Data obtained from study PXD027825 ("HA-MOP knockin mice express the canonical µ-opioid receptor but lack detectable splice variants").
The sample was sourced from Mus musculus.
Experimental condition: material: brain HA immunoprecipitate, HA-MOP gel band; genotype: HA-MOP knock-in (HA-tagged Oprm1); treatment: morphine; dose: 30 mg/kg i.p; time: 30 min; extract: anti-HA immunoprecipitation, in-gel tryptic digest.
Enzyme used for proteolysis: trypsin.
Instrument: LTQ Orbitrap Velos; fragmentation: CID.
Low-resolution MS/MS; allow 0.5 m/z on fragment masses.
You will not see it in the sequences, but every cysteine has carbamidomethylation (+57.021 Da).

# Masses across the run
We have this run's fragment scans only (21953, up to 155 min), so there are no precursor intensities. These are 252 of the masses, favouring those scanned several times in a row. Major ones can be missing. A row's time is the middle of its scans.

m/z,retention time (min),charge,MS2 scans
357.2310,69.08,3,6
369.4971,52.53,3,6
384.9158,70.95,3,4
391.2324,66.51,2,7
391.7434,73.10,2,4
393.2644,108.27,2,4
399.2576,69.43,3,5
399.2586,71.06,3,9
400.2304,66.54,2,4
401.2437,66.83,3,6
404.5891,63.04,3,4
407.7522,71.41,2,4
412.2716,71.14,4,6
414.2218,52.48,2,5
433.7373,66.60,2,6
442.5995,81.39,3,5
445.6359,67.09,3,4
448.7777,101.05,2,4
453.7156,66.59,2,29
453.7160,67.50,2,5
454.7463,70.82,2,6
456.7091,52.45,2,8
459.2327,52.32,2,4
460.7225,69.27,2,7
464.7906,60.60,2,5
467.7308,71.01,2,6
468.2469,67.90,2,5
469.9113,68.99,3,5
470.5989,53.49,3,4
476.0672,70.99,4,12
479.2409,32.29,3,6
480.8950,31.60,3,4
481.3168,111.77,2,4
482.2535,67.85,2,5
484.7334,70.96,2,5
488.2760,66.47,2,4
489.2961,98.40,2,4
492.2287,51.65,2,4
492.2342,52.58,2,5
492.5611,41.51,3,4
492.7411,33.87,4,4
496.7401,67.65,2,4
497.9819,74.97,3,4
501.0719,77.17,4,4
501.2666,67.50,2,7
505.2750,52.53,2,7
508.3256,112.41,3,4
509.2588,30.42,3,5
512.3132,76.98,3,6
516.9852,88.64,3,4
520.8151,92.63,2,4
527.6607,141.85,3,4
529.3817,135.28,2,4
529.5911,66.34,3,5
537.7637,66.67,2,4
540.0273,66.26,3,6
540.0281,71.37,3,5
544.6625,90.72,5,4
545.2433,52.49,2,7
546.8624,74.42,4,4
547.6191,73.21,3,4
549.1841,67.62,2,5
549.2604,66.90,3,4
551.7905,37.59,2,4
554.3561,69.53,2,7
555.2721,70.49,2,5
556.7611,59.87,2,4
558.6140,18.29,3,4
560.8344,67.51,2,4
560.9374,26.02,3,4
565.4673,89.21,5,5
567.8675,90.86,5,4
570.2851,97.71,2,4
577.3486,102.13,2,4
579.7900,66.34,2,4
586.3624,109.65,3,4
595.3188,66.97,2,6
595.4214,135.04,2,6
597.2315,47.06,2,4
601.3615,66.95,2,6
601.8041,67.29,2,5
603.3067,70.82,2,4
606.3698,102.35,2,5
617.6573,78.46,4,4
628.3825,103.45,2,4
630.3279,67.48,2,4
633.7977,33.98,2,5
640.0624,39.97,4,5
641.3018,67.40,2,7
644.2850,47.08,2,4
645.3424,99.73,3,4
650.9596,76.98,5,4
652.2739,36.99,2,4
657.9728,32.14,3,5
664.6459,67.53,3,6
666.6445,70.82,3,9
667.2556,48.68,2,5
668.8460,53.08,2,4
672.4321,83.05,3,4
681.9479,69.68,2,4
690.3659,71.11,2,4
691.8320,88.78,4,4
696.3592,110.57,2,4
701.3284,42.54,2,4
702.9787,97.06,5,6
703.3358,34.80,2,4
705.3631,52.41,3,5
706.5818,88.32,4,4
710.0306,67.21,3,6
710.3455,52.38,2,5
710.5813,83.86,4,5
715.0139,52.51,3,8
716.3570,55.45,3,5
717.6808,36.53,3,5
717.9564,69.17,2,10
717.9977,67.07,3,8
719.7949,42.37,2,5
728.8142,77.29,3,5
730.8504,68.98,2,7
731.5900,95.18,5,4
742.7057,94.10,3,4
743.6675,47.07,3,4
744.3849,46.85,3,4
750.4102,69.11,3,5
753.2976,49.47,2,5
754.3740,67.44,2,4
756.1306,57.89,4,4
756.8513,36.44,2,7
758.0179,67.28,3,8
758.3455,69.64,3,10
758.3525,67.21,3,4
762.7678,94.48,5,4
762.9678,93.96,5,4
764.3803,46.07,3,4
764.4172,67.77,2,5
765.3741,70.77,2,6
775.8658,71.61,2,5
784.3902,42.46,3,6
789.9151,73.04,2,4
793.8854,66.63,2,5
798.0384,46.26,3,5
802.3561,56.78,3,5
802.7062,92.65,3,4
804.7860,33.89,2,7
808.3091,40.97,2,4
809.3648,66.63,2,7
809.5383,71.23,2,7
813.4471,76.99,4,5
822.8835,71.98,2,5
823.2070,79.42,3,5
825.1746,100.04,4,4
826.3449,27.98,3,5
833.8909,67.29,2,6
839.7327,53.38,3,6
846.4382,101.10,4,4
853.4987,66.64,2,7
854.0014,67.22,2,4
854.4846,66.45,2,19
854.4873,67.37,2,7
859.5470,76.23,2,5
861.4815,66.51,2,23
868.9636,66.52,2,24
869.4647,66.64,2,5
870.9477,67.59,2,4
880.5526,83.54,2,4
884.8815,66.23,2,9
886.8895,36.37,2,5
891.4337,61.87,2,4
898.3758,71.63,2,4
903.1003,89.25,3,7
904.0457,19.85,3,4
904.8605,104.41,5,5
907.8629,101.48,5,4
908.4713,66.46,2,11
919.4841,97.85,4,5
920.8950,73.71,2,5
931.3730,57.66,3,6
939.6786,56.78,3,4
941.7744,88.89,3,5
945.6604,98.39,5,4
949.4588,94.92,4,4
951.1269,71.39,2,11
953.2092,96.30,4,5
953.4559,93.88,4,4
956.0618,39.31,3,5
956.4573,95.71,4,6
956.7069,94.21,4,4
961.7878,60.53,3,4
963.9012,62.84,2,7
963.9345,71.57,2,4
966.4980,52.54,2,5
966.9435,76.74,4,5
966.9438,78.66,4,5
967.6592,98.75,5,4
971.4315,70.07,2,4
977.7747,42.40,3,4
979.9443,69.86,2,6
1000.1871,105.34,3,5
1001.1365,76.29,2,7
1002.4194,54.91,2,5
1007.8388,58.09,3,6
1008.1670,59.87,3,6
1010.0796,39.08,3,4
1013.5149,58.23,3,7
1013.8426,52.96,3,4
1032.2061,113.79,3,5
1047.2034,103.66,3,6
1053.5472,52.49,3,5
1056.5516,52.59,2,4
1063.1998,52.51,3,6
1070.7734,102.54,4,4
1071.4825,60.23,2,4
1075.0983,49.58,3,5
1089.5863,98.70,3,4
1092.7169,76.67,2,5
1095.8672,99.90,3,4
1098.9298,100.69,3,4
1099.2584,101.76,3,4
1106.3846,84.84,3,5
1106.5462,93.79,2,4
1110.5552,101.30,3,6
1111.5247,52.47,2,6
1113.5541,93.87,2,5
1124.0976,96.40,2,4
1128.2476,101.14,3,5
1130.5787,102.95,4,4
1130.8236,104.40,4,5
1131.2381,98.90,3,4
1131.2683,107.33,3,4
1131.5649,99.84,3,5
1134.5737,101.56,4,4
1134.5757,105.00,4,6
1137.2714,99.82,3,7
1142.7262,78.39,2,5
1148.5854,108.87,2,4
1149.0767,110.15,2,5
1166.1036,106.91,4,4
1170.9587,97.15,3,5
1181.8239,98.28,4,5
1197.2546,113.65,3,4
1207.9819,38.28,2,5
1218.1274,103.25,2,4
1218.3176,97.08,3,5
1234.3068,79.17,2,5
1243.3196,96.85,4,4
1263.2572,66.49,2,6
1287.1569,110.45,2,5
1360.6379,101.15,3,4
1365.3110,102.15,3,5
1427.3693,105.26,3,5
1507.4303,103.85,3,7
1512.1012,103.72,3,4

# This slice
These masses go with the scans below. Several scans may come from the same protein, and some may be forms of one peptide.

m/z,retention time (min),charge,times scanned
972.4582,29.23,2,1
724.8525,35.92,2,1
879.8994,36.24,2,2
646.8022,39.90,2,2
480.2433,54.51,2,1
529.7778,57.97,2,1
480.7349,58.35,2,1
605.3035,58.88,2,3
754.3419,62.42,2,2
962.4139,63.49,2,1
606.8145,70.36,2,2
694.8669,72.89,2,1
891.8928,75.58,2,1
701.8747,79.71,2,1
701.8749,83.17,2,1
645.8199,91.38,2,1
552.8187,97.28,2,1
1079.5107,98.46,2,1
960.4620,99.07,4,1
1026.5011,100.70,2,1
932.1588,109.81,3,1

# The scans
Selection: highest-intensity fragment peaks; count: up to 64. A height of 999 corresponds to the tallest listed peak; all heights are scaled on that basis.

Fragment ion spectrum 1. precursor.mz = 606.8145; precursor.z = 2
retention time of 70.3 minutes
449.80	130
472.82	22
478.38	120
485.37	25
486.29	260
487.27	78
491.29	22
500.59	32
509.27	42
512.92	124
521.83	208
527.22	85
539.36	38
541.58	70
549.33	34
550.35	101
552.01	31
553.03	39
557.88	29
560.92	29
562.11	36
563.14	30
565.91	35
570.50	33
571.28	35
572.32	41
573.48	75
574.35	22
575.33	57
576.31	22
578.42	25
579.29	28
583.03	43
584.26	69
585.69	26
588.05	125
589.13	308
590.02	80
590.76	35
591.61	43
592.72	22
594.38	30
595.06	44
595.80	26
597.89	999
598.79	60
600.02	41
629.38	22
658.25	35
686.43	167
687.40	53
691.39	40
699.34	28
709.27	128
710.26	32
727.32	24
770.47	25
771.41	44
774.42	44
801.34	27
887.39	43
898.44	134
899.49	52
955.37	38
Candidate peptides:
1. LGSGPDGE(+14.02)PTIR (prob. 0.90)
Source protein: Protein kinase C gamma type (Prkcg, P63318)
Interpreted peaks: y8++ at 449.80, y9++ at 478.38, y4+ at 486.29, y4+ iso1 at 487.27, b6-H2O+ at 509.27, y10-H2O++ at 512.92, y10++ at 521.83, b6+ at 527.22, y11++ at 550.35, b7+ at 584.26, parent-H2O++ at 597.89, y5+ at 629.38, y6+ at 686.43, y6+ iso1 at 687.40, b8-H2O+ at 709.27, b8-H2O+ iso1 at 710.26, b8+ at 727.32, y7+ at 801.34, y8+ at 898.44, y8+ iso1 at 899.49

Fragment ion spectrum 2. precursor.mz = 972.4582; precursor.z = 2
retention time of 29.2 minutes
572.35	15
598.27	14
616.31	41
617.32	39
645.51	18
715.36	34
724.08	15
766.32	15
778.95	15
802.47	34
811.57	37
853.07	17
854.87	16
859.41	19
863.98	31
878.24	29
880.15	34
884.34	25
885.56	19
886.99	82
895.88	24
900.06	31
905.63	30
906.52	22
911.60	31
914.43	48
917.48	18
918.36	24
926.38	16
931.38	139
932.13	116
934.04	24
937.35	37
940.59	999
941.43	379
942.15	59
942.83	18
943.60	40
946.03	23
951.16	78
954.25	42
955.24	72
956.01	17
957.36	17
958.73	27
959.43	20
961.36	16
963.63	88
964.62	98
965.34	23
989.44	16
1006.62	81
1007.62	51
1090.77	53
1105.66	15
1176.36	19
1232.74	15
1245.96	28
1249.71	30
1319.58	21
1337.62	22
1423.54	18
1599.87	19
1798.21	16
Candidate peptides:
1. ATSSSSSSSGVGM(+15.99)SVGQGR(+14.02)GK (prob. 0.35)
Source protein: Lamin-B2 (Lmnb2, P21619), if the peptide is right
Interpreted peaks: y6+ at 616.31, y7+ at 715.36, y8+ at 802.47, y9-H2O+ at 931.38, parent-H2O++ at 963.63, y10+ at 1006.62, y10+ iso1 at 1007.62, y13+ at 1249.71, y14-NH3+ at 1319.58

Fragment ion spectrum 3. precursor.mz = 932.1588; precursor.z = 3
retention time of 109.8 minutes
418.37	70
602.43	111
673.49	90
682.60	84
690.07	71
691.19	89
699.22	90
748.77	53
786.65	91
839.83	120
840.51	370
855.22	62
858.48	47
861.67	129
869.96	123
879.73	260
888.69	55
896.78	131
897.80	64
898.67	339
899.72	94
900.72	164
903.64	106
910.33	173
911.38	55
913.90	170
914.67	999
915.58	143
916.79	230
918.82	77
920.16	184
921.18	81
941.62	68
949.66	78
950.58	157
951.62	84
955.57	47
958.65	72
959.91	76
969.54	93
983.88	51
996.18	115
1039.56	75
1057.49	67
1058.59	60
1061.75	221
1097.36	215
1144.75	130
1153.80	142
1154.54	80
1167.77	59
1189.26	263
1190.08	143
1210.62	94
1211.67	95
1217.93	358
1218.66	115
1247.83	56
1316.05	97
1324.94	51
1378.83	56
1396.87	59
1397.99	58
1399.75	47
Candidate peptides:
1. NDANPE(+14.02)THAFVTSPEIVTALAIAGTLK (prob. 0.55)
2. NDANPETHAFVTSPE(+14.02)IVTALAIAGTLK (prob. 0.05)
3. ND(+14.02)ANPETHAFVTSPEIVTALAIAGTLK (prob. 0.05)
These differ only in where the modification sits.
Source protein: Aconitate hydratase, mitochondrial (Aco2, Q99KI0), if the peptide is right
Interpreted peaks for the first candidate: y4+ at 418.37, y6+ at 602.43, y7+ at 673.49, y14-H2O++ at 690.07, y14++ at 699.22, y8+ at 786.65, y9-NH3+ at 840.51, b17++ at 918.82, y10-NH3+ at 941.62, y10+ at 958.65, b18++ at 969.54, b19-H2O++ at 996.18, y11-H2O+ at 1039.56, y11+ at 1057.49, b20++ or y21-H2O++ at 1061.75, b21++ at 1097.36, b22-H2O++ at 1144.75, b22++ or y12-NH3+ at 1153.80, b23++ at 1189.26, b11+ at 1210.62, b24++ at 1217.93, y24++ at 1247.83, b26++ at 1324.94, y14-H2O+ at 1378.83, y14+ at 1396.87, y14+ iso1 at 1397.99

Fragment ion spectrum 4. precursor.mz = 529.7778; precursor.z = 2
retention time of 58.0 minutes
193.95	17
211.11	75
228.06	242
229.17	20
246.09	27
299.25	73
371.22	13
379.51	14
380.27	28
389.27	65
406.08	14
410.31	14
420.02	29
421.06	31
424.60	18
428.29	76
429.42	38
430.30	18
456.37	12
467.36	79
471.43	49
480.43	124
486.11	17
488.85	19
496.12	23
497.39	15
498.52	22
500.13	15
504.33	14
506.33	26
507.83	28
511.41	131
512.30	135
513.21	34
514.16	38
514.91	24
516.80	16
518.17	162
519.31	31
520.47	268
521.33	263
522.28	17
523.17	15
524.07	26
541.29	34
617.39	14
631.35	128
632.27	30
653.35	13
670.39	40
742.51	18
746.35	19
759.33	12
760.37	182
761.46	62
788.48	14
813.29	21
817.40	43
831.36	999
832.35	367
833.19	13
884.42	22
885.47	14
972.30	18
Candidate peptides:
1. VQAELEE(+14.02)AR (prob. 0.90)
Source protein: Lamin-B2 (Lmnb2, P21619)
Interpreted peaks: b2-NH3+ at 211.11, b2+ at 228.06, y2+ at 246.09, b3+ at 299.25, y3+ at 389.27, b4+ at 428.29, y8++ at 480.43, y4+ at 518.17, y4+ iso1 at 519.31, b5+ at 541.29, y5+ at 631.35, y5+ iso1 at 632.27, b6+ at 670.39, y6+ at 760.37, y6+ iso1 at 761.46, y7+ at 831.36, y7+ iso1 at 832.35, b8+ at 884.42, b8+ iso1 at 885.47

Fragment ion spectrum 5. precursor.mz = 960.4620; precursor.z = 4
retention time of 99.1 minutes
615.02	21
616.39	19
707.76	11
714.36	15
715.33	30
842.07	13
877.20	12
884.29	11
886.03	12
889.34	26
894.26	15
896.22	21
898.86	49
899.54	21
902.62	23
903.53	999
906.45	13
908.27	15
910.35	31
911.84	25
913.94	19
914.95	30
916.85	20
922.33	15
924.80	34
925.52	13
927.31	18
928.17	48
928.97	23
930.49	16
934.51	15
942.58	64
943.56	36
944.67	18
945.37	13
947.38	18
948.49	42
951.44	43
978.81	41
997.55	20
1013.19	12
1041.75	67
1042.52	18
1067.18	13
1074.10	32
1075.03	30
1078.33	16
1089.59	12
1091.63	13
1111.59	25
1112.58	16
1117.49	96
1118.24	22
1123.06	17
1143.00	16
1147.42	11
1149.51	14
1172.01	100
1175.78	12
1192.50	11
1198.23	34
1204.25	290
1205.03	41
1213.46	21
Candidate peptides: none found

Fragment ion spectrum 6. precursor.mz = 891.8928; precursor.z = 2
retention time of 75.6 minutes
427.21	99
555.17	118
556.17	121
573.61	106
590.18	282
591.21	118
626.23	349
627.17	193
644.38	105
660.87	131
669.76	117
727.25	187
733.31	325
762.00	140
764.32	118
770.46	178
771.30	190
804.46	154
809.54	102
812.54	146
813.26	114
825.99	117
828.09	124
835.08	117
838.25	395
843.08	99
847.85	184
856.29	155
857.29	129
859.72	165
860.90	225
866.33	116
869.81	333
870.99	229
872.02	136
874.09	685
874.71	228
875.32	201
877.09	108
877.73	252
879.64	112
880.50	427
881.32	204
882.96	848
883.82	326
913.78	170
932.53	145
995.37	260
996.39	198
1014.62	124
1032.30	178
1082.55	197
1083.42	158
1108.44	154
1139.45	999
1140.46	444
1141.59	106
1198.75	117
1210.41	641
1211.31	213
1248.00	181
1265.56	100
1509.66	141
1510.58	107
Candidate peptides:
1. ELSDQAGSDFE(+14.02)NSDVR (prob. 0.85)
Source protein: Heat shock 70 kDa protein 12A (Hspa12a, Q8K0U4)
Interpreted peaks: b4-H2O+ at 427.21, b5-H2O+ at 555.17, b5-NH3+ at 556.17, y5+ at 590.18, y5+ iso1 at 591.21, b6-H2O+ at 626.23, b6+ at 644.38, y12++ at 669.76, y13++ at 727.25, y6+ at 733.31, b8-NH3+ or y14++ at 771.30, y7+ at 880.50, y7+ iso1 at 881.32, parent-H2O++ at 882.96, y8+ at 995.37, y8+ iso1 at 996.39, b10-H2O+ at 1032.30, y9+ at 1082.55, y9+ iso1 at 1083.42, y10+ at 1139.45, y10+ iso1 at 1140.46, y11+ at 1210.41, y11+ iso1 at 1211.31, b14+ at 1509.66, b14+ iso1 at 1510.58

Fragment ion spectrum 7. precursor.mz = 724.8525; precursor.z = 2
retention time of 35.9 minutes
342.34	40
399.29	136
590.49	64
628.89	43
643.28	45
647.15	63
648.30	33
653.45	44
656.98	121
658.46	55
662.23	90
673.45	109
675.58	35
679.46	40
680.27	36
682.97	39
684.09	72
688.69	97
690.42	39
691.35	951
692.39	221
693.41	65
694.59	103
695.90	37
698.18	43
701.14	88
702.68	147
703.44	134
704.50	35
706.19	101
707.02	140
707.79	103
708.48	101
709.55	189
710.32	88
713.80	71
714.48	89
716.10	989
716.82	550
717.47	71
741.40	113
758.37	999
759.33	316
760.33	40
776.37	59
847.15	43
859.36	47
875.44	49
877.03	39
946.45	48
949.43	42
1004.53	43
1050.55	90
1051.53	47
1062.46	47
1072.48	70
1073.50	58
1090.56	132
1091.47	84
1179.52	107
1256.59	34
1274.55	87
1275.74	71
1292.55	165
Candidate peptides:
1. RLETE(+14.02)DTSGSPSR (prob. 0.85)
2. RLETED(+14.02)TSGSPSR (prob. 0.05)
These differ only in where the modification sits.
Source protein: Lamin-B2 (Lmnb2, P21619)
Interpreted peaks for the first candidate: b3+ at 399.29, b5+ at 643.28, y7+ at 691.35, y7+ iso1 at 692.39, parent-H2O++ at 716.10, parent-NH3++ at 716.82, b6-NH3+ at 741.40, b6+ at 758.37, b6+ iso1 at 759.33, b7+ at 859.36, b8+ at 946.45, y9+ at 949.43, y10+ at 1050.55, y10+ iso1 at 1051.53, b10-H2O+ at 1072.48, b10+ at 1090.56, b10+ iso1 at 1091.47, y11+ at 1179.52, b12-H2O+ at 1256.59, b12+ at 1274.55, b12+ iso1 at 1275.74, y12+ at 1292.55

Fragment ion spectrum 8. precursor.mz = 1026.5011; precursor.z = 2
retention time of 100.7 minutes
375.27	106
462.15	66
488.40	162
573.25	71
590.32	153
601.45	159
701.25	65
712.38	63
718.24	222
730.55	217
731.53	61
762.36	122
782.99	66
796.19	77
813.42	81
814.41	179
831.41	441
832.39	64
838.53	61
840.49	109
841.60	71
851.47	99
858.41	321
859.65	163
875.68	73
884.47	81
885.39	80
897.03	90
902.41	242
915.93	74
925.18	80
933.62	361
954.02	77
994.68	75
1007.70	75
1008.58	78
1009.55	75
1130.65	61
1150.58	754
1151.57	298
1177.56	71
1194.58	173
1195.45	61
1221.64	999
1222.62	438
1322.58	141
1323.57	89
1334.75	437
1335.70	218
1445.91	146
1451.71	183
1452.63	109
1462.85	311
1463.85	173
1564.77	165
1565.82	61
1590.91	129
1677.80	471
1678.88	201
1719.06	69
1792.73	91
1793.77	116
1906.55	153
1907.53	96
Candidate peptides:
1. DAM(+15.99)QQQLAEYQELLDIK (prob. 0.99)
Source protein: Lamin-B2 (Lmnb2, P21619)
Interpreted peaks: y3+ at 375.27, b4+ at 462.15, y4+ at 488.40, b5-NH3+ at 573.25, b5+ at 590.32, y5+ at 601.45, b6-NH3+ at 701.25, y6-H2O+ at 712.38, b6+ at 718.24, y6+ at 730.55, y6+ iso1 at 731.53, y13++ at 796.19, b7-H2O+ at 813.42, b7-NH3+ at 814.41, b7+ at 831.41, b7+ iso1 at 832.39, y7-H2O+ at 840.49, y7+ at 858.41, b8-H2O+ at 884.47, b8+ at 902.41, y15++ at 933.62, y9+ at 1150.58, y9+ iso1 at 1151.57, b10-NH3+ at 1177.56, b10+ at 1194.58, b10+ iso1 at 1195.45, y10+ at 1221.64, y10+ iso1 at 1222.62, b11+ at 1322.58, b11+ iso1 at 1323.57, y11+ at 1334.75, y11+ iso1 at 1335.70, b12+ at 1451.71, b12+ iso1 at 1452.63, y12+ at 1462.85, y12+ iso1 at 1463.85, b13+ at 1564.77, b13+ iso1 at 1565.82, y13+ at 1590.91, b14+ at 1677.80, b14+ iso1 at 1678.88, y14+ at 1719.06, b15+ at 1792.73, b15+ iso1 at 1793.77

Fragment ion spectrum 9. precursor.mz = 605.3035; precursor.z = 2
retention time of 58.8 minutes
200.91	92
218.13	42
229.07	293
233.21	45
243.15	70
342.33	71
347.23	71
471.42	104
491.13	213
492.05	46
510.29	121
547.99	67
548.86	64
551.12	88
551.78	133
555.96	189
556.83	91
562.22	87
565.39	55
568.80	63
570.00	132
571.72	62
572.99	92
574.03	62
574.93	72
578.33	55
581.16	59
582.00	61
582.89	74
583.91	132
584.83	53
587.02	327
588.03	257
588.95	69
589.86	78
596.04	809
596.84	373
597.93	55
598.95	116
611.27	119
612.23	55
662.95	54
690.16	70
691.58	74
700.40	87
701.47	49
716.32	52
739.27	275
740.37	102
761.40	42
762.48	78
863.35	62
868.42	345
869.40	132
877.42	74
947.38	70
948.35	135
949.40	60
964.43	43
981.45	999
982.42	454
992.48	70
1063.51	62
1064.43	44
Candidate peptides:
1. VELEQTYQ(+0.98)AK (prob. 0.99)
Source protein: Lamin-B2 (Lmnb2, P21619)
Interpreted peaks: a2+ or y2-NH3+ at 200.91, y2+ at 218.13, b2+ at 229.07, b3+ at 342.33, y3+ at 347.23, b4+ at 471.42, y8++ at 491.13, y4+ at 510.29, y9++ at 555.96, b5-H2O+ at 581.16, parent-H2O++ at 596.04, y5+ at 611.27, y5+ iso1 at 612.23, b6+ at 700.40, b6+ iso1 at 701.47, y6+ at 739.27, y6+ iso1 at 740.37, b7+ at 863.35, y7+ at 868.42, y7+ iso1 at 869.40, y8+ at 981.45, y8+ iso1 at 982.42, b8+ at 992.48, b9+ at 1063.51, b9+ iso1 at 1064.43

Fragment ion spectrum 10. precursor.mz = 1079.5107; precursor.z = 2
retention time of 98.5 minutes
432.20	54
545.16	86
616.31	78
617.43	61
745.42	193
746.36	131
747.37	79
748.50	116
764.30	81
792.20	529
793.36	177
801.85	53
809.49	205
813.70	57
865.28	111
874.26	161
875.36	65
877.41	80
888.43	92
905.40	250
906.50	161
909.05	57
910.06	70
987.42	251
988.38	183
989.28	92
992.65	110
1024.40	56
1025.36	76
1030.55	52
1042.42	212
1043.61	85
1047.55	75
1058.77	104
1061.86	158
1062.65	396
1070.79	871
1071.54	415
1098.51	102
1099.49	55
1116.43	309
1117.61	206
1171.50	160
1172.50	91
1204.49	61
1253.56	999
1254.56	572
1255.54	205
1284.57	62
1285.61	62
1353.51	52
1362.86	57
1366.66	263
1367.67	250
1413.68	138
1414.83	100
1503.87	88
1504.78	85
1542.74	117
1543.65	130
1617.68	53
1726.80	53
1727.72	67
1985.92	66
Candidate peptides:
1. (-17.03)-QASAAENHIHELEEALAGER (prob. 0.99)
Source protein: Lamin-B2 (Lmnb2, P21619)
Interpreted peaks: y4+ at 432.20, y5+ at 545.16, y6+ at 616.31, y7+ at 745.42, a8+ at 764.30, b8+ at 792.20, b8+ iso1 at 793.36, y14++ at 809.49, y8+ or y15++ at 874.26, a9+ at 877.41, b9-NH3+ at 888.43, b9+ at 905.40, b9+ iso1 at 906.50, y9+ at 987.42, y9+ iso1 at 988.38, b19++ at 992.65, b10-H2O+ at 1024.40, b10-NH3+ at 1025.36, b10+ at 1042.42, b10+ iso1 at 1043.61, parent-H2O++ at 1070.79, y10-H2O+ at 1098.51, y10+ at 1116.43, y10+ iso1 at 1117.61, b11+ at 1171.50, b11+ iso1 at 1172.50, y11+ at 1253.56, y11+ iso1 at 1254.56, b12+ at 1284.57, b12+ iso1 at 1285.61, y12+ at 1366.66, y12+ iso1 at 1367.67, b13+ at 1413.68, b13+ iso1 at 1414.83, y13+ at 1503.87, y13+ iso1 at 1504.78, b14+ at 1542.74, b14+ iso1 at 1543.65, y14+ at 1617.68, b16+ at 1726.80, b16+ iso1 at 1727.72

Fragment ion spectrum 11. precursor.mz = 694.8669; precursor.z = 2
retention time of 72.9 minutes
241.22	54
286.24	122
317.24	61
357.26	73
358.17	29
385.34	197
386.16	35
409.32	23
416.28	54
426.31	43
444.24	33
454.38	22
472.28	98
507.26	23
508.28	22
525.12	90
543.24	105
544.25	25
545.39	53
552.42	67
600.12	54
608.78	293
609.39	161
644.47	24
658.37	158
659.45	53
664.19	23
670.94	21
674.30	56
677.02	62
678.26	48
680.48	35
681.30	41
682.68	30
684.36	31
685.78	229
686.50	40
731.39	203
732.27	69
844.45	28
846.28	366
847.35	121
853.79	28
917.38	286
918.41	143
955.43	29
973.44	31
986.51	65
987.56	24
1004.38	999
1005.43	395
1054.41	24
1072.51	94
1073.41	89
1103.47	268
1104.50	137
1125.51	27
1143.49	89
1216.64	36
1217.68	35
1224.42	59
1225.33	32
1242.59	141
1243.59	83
Candidate peptides:
1. TALVSADGEEVAVK (prob. 0.99)
Source protein: Lamin-B2 (Lmnb2, P21619)
Interpreted peaks: b3+ at 286.24, y3+ at 317.24, a4+ at 357.26, b4+ at 385.34, b4+ iso1 at 386.16, y4+ at 416.28, a5+ at 444.24, b5-H2O+ at 454.38, b5+ at 472.28, b6+ at 543.24, b6+ iso1 at 544.25, y5+ at 545.39, y11++ at 552.42, y12++ at 608.78, y13++ at 644.47, b7+ at 658.37, b7+ iso1 at 659.45, y6+ at 674.30, parent-H2O++ at 685.78, y7+ at 731.39, y7+ iso1 at 732.27, b9+ at 844.45, y8+ at 846.28, y8+ iso1 at 847.35, y9+ at 917.38, y9+ iso1 at 918.41, b10-H2O+ at 955.43, b10+ at 973.44, y10-H2O+ at 986.51, y10-H2O+ iso1 at 987.56, y10+ at 1004.38, y10+ iso1 at 1005.43, b11-H2O+ at 1054.41, b11+ at 1072.51, y11+ at 1103.47, y11+ iso1 at 1104.50, b12-H2O+ at 1125.51, b12+ at 1143.49, y12+ at 1216.64, y12+ iso1 at 1217.68, b13+ at 1242.59, b13+ iso1 at 1243.59

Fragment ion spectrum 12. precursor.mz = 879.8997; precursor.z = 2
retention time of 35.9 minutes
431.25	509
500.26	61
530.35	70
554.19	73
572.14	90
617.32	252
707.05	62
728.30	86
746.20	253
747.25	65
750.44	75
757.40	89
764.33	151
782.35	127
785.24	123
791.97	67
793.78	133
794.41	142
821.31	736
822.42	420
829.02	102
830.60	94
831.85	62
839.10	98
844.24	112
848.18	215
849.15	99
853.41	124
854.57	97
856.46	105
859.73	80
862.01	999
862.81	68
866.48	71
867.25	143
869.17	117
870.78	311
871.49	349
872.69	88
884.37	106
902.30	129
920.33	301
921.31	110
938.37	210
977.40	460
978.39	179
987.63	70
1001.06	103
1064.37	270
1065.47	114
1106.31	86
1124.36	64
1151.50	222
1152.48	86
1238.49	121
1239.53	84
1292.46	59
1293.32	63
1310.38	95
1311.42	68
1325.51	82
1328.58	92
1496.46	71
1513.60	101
Candidate peptides:
1. ATSSSSSSSGVGM(+15.99)SVGQGR(+14.02) (prob. 0.85)
Source protein: Lamin-B2 (Lmnb2, P21619)
Interpreted peaks: y4+ at 431.25, y5+ at 530.35, y6+ at 617.32, y15++ at 707.05, y16++ at 750.44, y7+ at 764.33, b9+ at 782.35, y17++ at 793.78, y8+ at 821.31, y8+ iso1 at 822.42, parent-H2O++ at 870.78, y9+ at 920.33, y9+ iso1 at 921.31, b11+ at 938.37, y10+ at 977.40, y10+ iso1 at 978.39, y11+ at 1064.37, y11+ iso1 at 1065.47, b13-H2O+ at 1124.36, y12+ at 1151.50, y12+ iso1 at 1152.48, y13+ at 1238.49, y13+ iso1 at 1239.53, y14+ at 1325.51, b15+ at 1328.58, b17-NH3+ at 1496.46, b17+ at 1513.60

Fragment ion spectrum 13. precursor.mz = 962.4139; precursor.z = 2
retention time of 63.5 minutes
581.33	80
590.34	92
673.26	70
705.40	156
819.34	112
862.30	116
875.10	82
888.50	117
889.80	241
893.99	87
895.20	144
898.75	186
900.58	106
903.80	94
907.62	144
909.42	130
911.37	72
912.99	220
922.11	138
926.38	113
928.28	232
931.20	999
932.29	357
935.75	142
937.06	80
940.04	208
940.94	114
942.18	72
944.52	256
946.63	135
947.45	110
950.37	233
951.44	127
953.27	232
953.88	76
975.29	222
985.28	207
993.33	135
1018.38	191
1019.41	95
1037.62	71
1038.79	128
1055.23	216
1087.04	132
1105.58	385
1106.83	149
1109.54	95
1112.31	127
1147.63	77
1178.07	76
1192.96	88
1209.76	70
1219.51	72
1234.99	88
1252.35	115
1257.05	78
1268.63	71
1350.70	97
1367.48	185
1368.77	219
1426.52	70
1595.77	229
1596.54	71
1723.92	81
Candidate peptides:
1. SLQDLDM(+15.99)SSPEDEGQTR (prob. 0.99)
Source protein: Bromodomain-containing protein 7 (Brd7, O88665)
Interpreted peaks: y5+ at 590.34, y6+ at 705.40, b7+ at 819.34, y15++ at 862.30, b8-H2O+ at 888.50, y8+ at 931.20, y8+ iso1 at 932.29, parent-H2O++ at 953.27, b9-H2O+ at 975.29, b9+ at 993.33, y9+ at 1018.38, y9+ iso1 at 1019.41, y10+ at 1105.58, b11+ at 1219.51, y11+ at 1252.35, y12+ at 1367.48, y14+ at 1595.77, y15+ at 1723.92

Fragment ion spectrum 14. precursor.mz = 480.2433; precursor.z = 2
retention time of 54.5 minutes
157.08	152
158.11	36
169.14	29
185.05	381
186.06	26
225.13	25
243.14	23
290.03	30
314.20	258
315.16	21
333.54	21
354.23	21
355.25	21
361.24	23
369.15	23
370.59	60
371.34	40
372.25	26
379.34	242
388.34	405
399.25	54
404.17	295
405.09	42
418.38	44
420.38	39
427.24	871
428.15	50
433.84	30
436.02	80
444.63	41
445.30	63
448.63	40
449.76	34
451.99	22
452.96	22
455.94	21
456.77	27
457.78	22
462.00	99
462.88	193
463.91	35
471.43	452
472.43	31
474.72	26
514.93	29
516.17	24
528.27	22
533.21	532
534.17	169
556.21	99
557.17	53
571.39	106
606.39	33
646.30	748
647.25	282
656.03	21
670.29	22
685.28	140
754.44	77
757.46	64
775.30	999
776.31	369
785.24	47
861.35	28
Candidate peptides:
1. ALELENDR (prob. 0.99)
Source protein: Lamin-B2 (Lmnb2, P21619)
Interpreted peaks: a2+ or y1-H2O+ at 157.08, b2+ at 185.05, y2+ at 290.03, b3+ at 314.20, y6-H2O++ at 379.34, y6++ at 388.34, a4+ at 399.25, y3+ at 404.17, y3+ iso1 at 405.09, b4+ at 427.24, b4+ iso1 at 428.15, parent-H2O++ at 471.43, a5+ at 528.27, y4+ at 533.21, y4+ iso1 at 534.17, b5+ at 556.21, y5+ at 646.30, y5+ iso1 at 647.25, b6+ at 670.29, y6+ at 775.30, y6+ iso1 at 776.31

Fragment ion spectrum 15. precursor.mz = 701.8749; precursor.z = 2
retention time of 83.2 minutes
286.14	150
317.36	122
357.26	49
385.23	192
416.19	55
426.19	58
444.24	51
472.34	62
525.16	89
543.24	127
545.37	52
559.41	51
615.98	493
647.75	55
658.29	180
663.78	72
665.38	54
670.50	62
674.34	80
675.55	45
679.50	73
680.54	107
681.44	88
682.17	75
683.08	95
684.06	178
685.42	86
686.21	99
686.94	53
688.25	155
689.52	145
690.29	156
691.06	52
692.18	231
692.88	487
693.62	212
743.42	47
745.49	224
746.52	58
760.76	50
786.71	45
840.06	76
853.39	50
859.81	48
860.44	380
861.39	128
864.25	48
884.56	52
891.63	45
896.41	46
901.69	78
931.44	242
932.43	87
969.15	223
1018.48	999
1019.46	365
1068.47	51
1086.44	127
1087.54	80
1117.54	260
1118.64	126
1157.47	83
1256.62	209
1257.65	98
Against scan 11, the neutral mass is about 14.02 Da heavier. Shared peaks include scan 11's b3+, b4+, b5+, b6+, b7+, y3+, y4+ and y5+. Moved by the same mass: that scan's b11+ to 1086.44, b12+ to 1157.47, b13+ to 1256.62, y6+ to 688.25, y7+ to 745.49.
Candidate peptides:
1. TALVSADGE(+14.02)EVAVK (prob. 0.70)
2. TALVSADGEE(+14.02)VAVK (prob. 0.20)
These differ only in where the modification sits.
Source protein: Lamin-B2 (Lmnb2, P21619)
Interpreted peaks for the first candidate: b3+ at 286.14, y3+ at 317.36, a4+ at 357.26, b4+ at 385.23, y4+ at 416.19, a5+ at 444.24, b5+ at 472.34, b6-H2O+ at 525.16, b6+ at 543.24, y5+ at 545.37, y11++ at 559.41, y12++ at 615.98, b7+ at 658.29, y6+ at 688.25, parent-H2O++ at 692.88, y7+ at 745.49, y7+ iso1 at 746.52, y8+ at 860.44, y8+ iso1 at 861.39, y9+ at 931.44, y9+ iso1 at 932.43, y10+ at 1018.48, y10+ iso1 at 1019.46, b11-H2O+ at 1068.47, b11+ at 1086.44, b11+ iso1 at 1087.54, y11+ at 1117.54, y11+ iso1 at 1118.64, b12+ at 1157.47, b13+ at 1256.62, b13+ iso1 at 1257.65

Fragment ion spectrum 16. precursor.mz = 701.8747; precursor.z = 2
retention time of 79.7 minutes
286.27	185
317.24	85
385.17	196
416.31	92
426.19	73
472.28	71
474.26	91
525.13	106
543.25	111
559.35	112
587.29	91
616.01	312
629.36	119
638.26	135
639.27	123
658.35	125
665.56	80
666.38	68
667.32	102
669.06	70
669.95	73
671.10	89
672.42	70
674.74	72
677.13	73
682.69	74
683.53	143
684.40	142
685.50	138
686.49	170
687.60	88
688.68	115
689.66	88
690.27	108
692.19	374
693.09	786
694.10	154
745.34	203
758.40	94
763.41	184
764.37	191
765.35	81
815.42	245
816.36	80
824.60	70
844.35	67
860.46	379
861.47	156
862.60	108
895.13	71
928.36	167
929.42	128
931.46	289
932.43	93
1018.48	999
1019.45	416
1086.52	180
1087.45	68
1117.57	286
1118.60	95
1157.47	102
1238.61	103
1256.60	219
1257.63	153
Against scan 11, the neutral mass is about 14.02 Da heavier. Recurring here: scan 11's b3+, b4+, b5+, b6+, b7+, b9+, y3+ and y4+. Shifted by that mass: scan 11's b11+ to 1086.52, b12+ to 1157.47, b13+ to 1256.60, y5+ to 559.35, y7+ to 745.34.
Candidate peptides:
1. TALVSADGEE(+14.02)VAVK (prob. 0.85)
2. TALVSADGE(+14.02)EVAVK (prob. 0.05)
These differ only in where the modification sits.
Source protein: Lamin-B2 (Lmnb2, P21619)
Interpreted peaks for the first candidate: b3+ at 286.27, y3+ at 317.24, b4+ at 385.17, y4+ at 416.31, b5+ at 472.28, b6+ at 543.25, y5+ at 559.35, y12++ at 616.01, b7+ at 658.35, parent-H2O++ at 693.09, y7+ at 745.34, b9+ at 844.35, y8+ at 860.46, y8+ iso1 at 861.47, y9+ at 931.46, y9+ iso1 at 932.43, y10+ at 1018.48, y10+ iso1 at 1019.45, b11+ at 1086.52, b11+ iso1 at 1087.45, y11+ at 1117.57, y11+ iso1 at 1118.60, b12+ at 1157.47, b13-H2O+ at 1238.61, b13+ at 1256.60, b13+ iso1 at 1257.63

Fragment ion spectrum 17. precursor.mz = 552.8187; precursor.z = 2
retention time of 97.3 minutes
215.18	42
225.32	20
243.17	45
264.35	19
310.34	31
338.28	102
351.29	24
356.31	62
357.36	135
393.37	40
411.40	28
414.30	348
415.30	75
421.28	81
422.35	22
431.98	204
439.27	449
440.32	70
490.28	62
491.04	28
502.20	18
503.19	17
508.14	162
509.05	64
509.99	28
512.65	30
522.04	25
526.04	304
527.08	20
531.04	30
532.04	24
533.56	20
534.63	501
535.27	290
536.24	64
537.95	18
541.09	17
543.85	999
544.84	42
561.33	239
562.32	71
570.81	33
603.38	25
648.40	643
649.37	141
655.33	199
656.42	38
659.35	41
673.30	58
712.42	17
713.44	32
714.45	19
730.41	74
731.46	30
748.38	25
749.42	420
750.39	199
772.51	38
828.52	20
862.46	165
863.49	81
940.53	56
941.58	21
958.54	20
Candidate peptides:
1. ELLTSFGPLK (prob. 0.99)
Source protein: Splicing factor U2AF 65 kDa subunit (U2af2, P26369)
Interpreted peaks: a2+ at 215.18, b3-H2O+ at 338.28, b3+ at 356.31, y3+ at 357.36, y4+ at 414.30, y4+ iso1 at 415.30, y8++ at 431.98, b4-H2O+ at 439.27, b4-H2O+ iso1 at 440.32, parent-H2O++ at 543.85, y5+ at 561.33, y5+ iso1 at 562.32, y6+ at 648.40, y6+ iso1 at 649.37, b6-H2O+ at 673.30, b7-H2O+ at 730.41, b7+ at 748.38, y7+ at 749.42, y7+ iso1 at 750.39, y8+ at 862.46, y8+ iso1 at 863.49, b9-H2O+ at 940.53, b9-H2O+ iso1 at 941.58

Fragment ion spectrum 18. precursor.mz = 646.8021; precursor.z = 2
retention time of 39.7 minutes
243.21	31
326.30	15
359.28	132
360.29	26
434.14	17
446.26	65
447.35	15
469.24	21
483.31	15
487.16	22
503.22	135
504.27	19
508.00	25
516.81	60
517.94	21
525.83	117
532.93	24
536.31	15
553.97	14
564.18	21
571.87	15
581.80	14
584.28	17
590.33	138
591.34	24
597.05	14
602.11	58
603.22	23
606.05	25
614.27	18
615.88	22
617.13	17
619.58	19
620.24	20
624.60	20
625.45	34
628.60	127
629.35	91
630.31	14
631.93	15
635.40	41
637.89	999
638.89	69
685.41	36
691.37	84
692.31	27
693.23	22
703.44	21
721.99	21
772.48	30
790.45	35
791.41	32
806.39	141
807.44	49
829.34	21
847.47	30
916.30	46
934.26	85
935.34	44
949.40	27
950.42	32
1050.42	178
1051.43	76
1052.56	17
Against scan 7, the neutral mass is about 156.10 Da lighter. The peaks in common include scan 7's y7+, y9+ and y10+. Moved by the same mass: scan 7's b3+ to 243.21 (b2+ here), b5+ to 487.16 (b4+ here), b6+ to 602.11 (b5+ here), b7+ to 703.44 (b6+ here), b8+ to 790.45 (b7+ here).
Candidate peptides:
1. LETE(+14.02)DTSGSPSR (prob. 0.90)
Source protein: Lamin-B2 (Lmnb2, P21619)
Interpreted peaks: b2+ at 243.21, y3+ at 359.28, y3+ iso1 at 360.29, y4+ at 446.26, y4+ iso1 at 447.35, b4-H2O+ at 469.24, b4+ at 487.16, y5+ at 503.22, y5+ iso1 at 504.27, y10++ at 525.83, y6+ at 590.33, y6+ iso1 at 591.34, b5+ at 602.11, b5+ iso1 at 603.22, parent-H2O++ at 637.89, b6-H2O+ at 685.41, y7+ at 691.37, y7+ iso1 at 692.31, b6+ at 703.44, b7-H2O+ at 772.48, b7+ at 790.45, y8+ at 806.39, y8+ iso1 at 807.44, b8-H2O+ at 829.34, b8+ at 847.47, b9-H2O+ at 916.30, b9+ at 934.26, b9+ iso1 at 935.34, y9+ at 949.40, y10+ at 1050.42, y10+ iso1 at 1051.43

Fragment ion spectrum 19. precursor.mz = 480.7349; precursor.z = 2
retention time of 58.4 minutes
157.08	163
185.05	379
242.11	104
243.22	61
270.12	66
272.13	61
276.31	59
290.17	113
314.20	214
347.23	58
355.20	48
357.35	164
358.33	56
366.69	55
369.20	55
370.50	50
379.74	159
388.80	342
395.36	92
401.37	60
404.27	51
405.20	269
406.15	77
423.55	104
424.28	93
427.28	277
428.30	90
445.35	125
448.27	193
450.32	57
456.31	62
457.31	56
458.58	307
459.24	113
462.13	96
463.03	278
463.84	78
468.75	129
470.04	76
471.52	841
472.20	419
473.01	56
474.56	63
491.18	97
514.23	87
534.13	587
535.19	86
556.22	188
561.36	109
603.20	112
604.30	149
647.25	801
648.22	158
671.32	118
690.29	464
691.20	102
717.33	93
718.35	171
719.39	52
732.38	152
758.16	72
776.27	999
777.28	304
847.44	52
Compared with scan 14, the neutral mass is about 0.98 Da heavier. Shared peaks include scan 14's b2+, b3+, b4+, b5+, y2+ and y6++.
Candidate peptides:
1. ALELEN(+0.98)DR (prob. 0.99)
Source protein: Lamin-B2 (Lmnb2, P21619)
Interpreted peaks: a2+ or y1-H2O+ at 157.08, b2+ at 185.05, y2-H2O+ at 272.13, y2+ at 290.17, b3+ at 314.20, y6++ at 388.80, y3+ at 405.20, y3+ iso1 at 406.15, b4+ at 427.28, b4+ iso1 at 428.30, y7++ at 445.35, parent-H2O++ at 471.52, y4+ at 534.13, y4+ iso1 at 535.19, b5+ at 556.22, y5+ at 647.25, y5+ iso1 at 648.22, b6+ at 671.32, y6+ at 776.27, y6+ iso1 at 777.28

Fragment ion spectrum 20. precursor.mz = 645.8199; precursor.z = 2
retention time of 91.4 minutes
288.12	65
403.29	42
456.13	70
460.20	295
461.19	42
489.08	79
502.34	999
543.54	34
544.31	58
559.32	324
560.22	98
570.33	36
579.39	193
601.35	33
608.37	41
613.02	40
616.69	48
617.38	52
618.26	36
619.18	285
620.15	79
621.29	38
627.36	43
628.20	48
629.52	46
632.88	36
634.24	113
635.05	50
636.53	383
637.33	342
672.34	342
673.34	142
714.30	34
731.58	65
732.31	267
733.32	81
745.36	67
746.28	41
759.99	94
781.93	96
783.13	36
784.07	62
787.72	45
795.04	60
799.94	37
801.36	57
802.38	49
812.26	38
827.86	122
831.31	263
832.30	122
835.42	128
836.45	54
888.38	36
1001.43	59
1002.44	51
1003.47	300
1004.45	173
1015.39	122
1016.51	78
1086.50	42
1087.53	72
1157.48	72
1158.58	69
Candidate peptides:
1. FLAEPDSAGEVR (prob. 0.65)
Source protein: Kelch-like protein 40 (Klhl40, Q9D783), if the peptide is right
Interpreted peaks: y3+ at 403.29, y4+ at 460.20, b4+ at 461.19, parent-H2O++ at 636.53, a7+ at 732.31, y7+ at 733.32, y8-H2O+ at 812.26, b8+ at 831.31, b8+ iso1 at 832.30, b9+ at 888.38

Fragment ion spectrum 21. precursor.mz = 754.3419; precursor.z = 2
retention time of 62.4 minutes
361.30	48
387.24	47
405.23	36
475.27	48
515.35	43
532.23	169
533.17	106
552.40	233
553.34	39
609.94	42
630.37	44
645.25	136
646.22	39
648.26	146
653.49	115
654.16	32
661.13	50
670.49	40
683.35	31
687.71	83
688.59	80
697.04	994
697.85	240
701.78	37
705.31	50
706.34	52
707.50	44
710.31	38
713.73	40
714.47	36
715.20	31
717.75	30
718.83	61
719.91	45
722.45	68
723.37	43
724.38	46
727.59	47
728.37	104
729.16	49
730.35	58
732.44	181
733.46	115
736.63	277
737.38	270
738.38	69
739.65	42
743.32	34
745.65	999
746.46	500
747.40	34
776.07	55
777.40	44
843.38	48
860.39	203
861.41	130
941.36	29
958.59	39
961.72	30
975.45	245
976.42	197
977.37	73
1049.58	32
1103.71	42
Candidate peptides:
1. N(+0.98)SSDKDQSLGNWR (prob. 0.99)
Source protein: Lamin-B2 (Lmnb2, P21619)
Interpreted peaks: y2+ at 361.30, b4+ at 405.23, y3+ at 475.27, y4+ at 532.23, b5+ at 533.17, y9++ at 552.40, y5+ at 645.25, y5+ iso1 at 646.22, b6+ at 648.26, y11++ at 653.49, y12++ at 697.04, y6+ at 732.44, parent-H2O++ at 745.65, y7-NH3+ at 843.38, y7+ at 860.39, y7+ iso1 at 861.41, y8+ at 975.45, b9+ at 976.42, b9+ iso1 at 977.37

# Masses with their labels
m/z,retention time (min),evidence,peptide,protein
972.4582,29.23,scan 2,ATSSSSSSSGVGM(+15.99)SVGQGR(+14.02)GK (only a guess),"Lmnb2, if the peptide is right"
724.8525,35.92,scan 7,RLETE(+14.02)DTSGSPSR (site uncertain),Lmnb2
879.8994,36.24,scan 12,ATSSSSSSSGVGM(+15.99)SVGQGR(+14.02),Lmnb2
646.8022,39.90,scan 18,LETE(+14.02)DTSGSPSR,Lmnb2
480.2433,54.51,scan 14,ALELENDR,Lmnb2
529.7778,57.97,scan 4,VQAELEE(+14.02)AR,Lmnb2
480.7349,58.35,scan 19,ALELEN(+0.98)DR,Lmnb2
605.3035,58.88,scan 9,VELEQTYQ(+0.98)AK,Lmnb2
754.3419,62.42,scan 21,N(+0.98)SSDKDQSLGNWR,Lmnb2
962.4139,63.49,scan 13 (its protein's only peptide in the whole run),SLQDLDM(+15.99)SSPEDEGQTR,Brd7 (rests on one peptide)
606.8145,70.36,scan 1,LGSGPDGE(+14.02)PTIR,Prkcg
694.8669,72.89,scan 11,TALVSADGEEVAVK,Lmnb2
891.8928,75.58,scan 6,ELSDQAGSDFE(+14.02)NSDVR,Hspa12a
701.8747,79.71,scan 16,TALVSADGEE(+14.02)VAVK (site uncertain),Lmnb2
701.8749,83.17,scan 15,TALVSADGE(+14.02)EVAVK (site uncertain),Lmnb2
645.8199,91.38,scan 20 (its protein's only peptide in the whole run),FLAEPDSAGEVR (uncertain),"Klhl40, if the peptide is right (rests on one peptide)"
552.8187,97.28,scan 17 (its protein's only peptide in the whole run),ELLTSFGPLK,U2af2 (rests on one peptide)
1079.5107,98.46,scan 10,(-17.03)-QASAAENHIHELEEALAGER,Lmnb2
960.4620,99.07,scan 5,not assigned,-
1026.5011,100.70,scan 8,DAM(+15.99)QQQLAEYQELLDIK,Lmnb2
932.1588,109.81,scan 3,NDANPE(+14.02)THAFVTSPEIVTALAIAGTLK (uncertain),"Aco2, if the peptide is right"

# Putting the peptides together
- Scans 4, 7, 8, 9, 10, 11, 12, 14, 15, 16, 18, 19 and 21: 10 peptides of Lamin-B2 (Lmnb2, P21619). These scans cover residues 44-51, 102-110, 254-263, 305-324, 343-359, 395-413, 418-430, 466-478 and 538-551 of its 596 residues. Scan 2 may belong here too.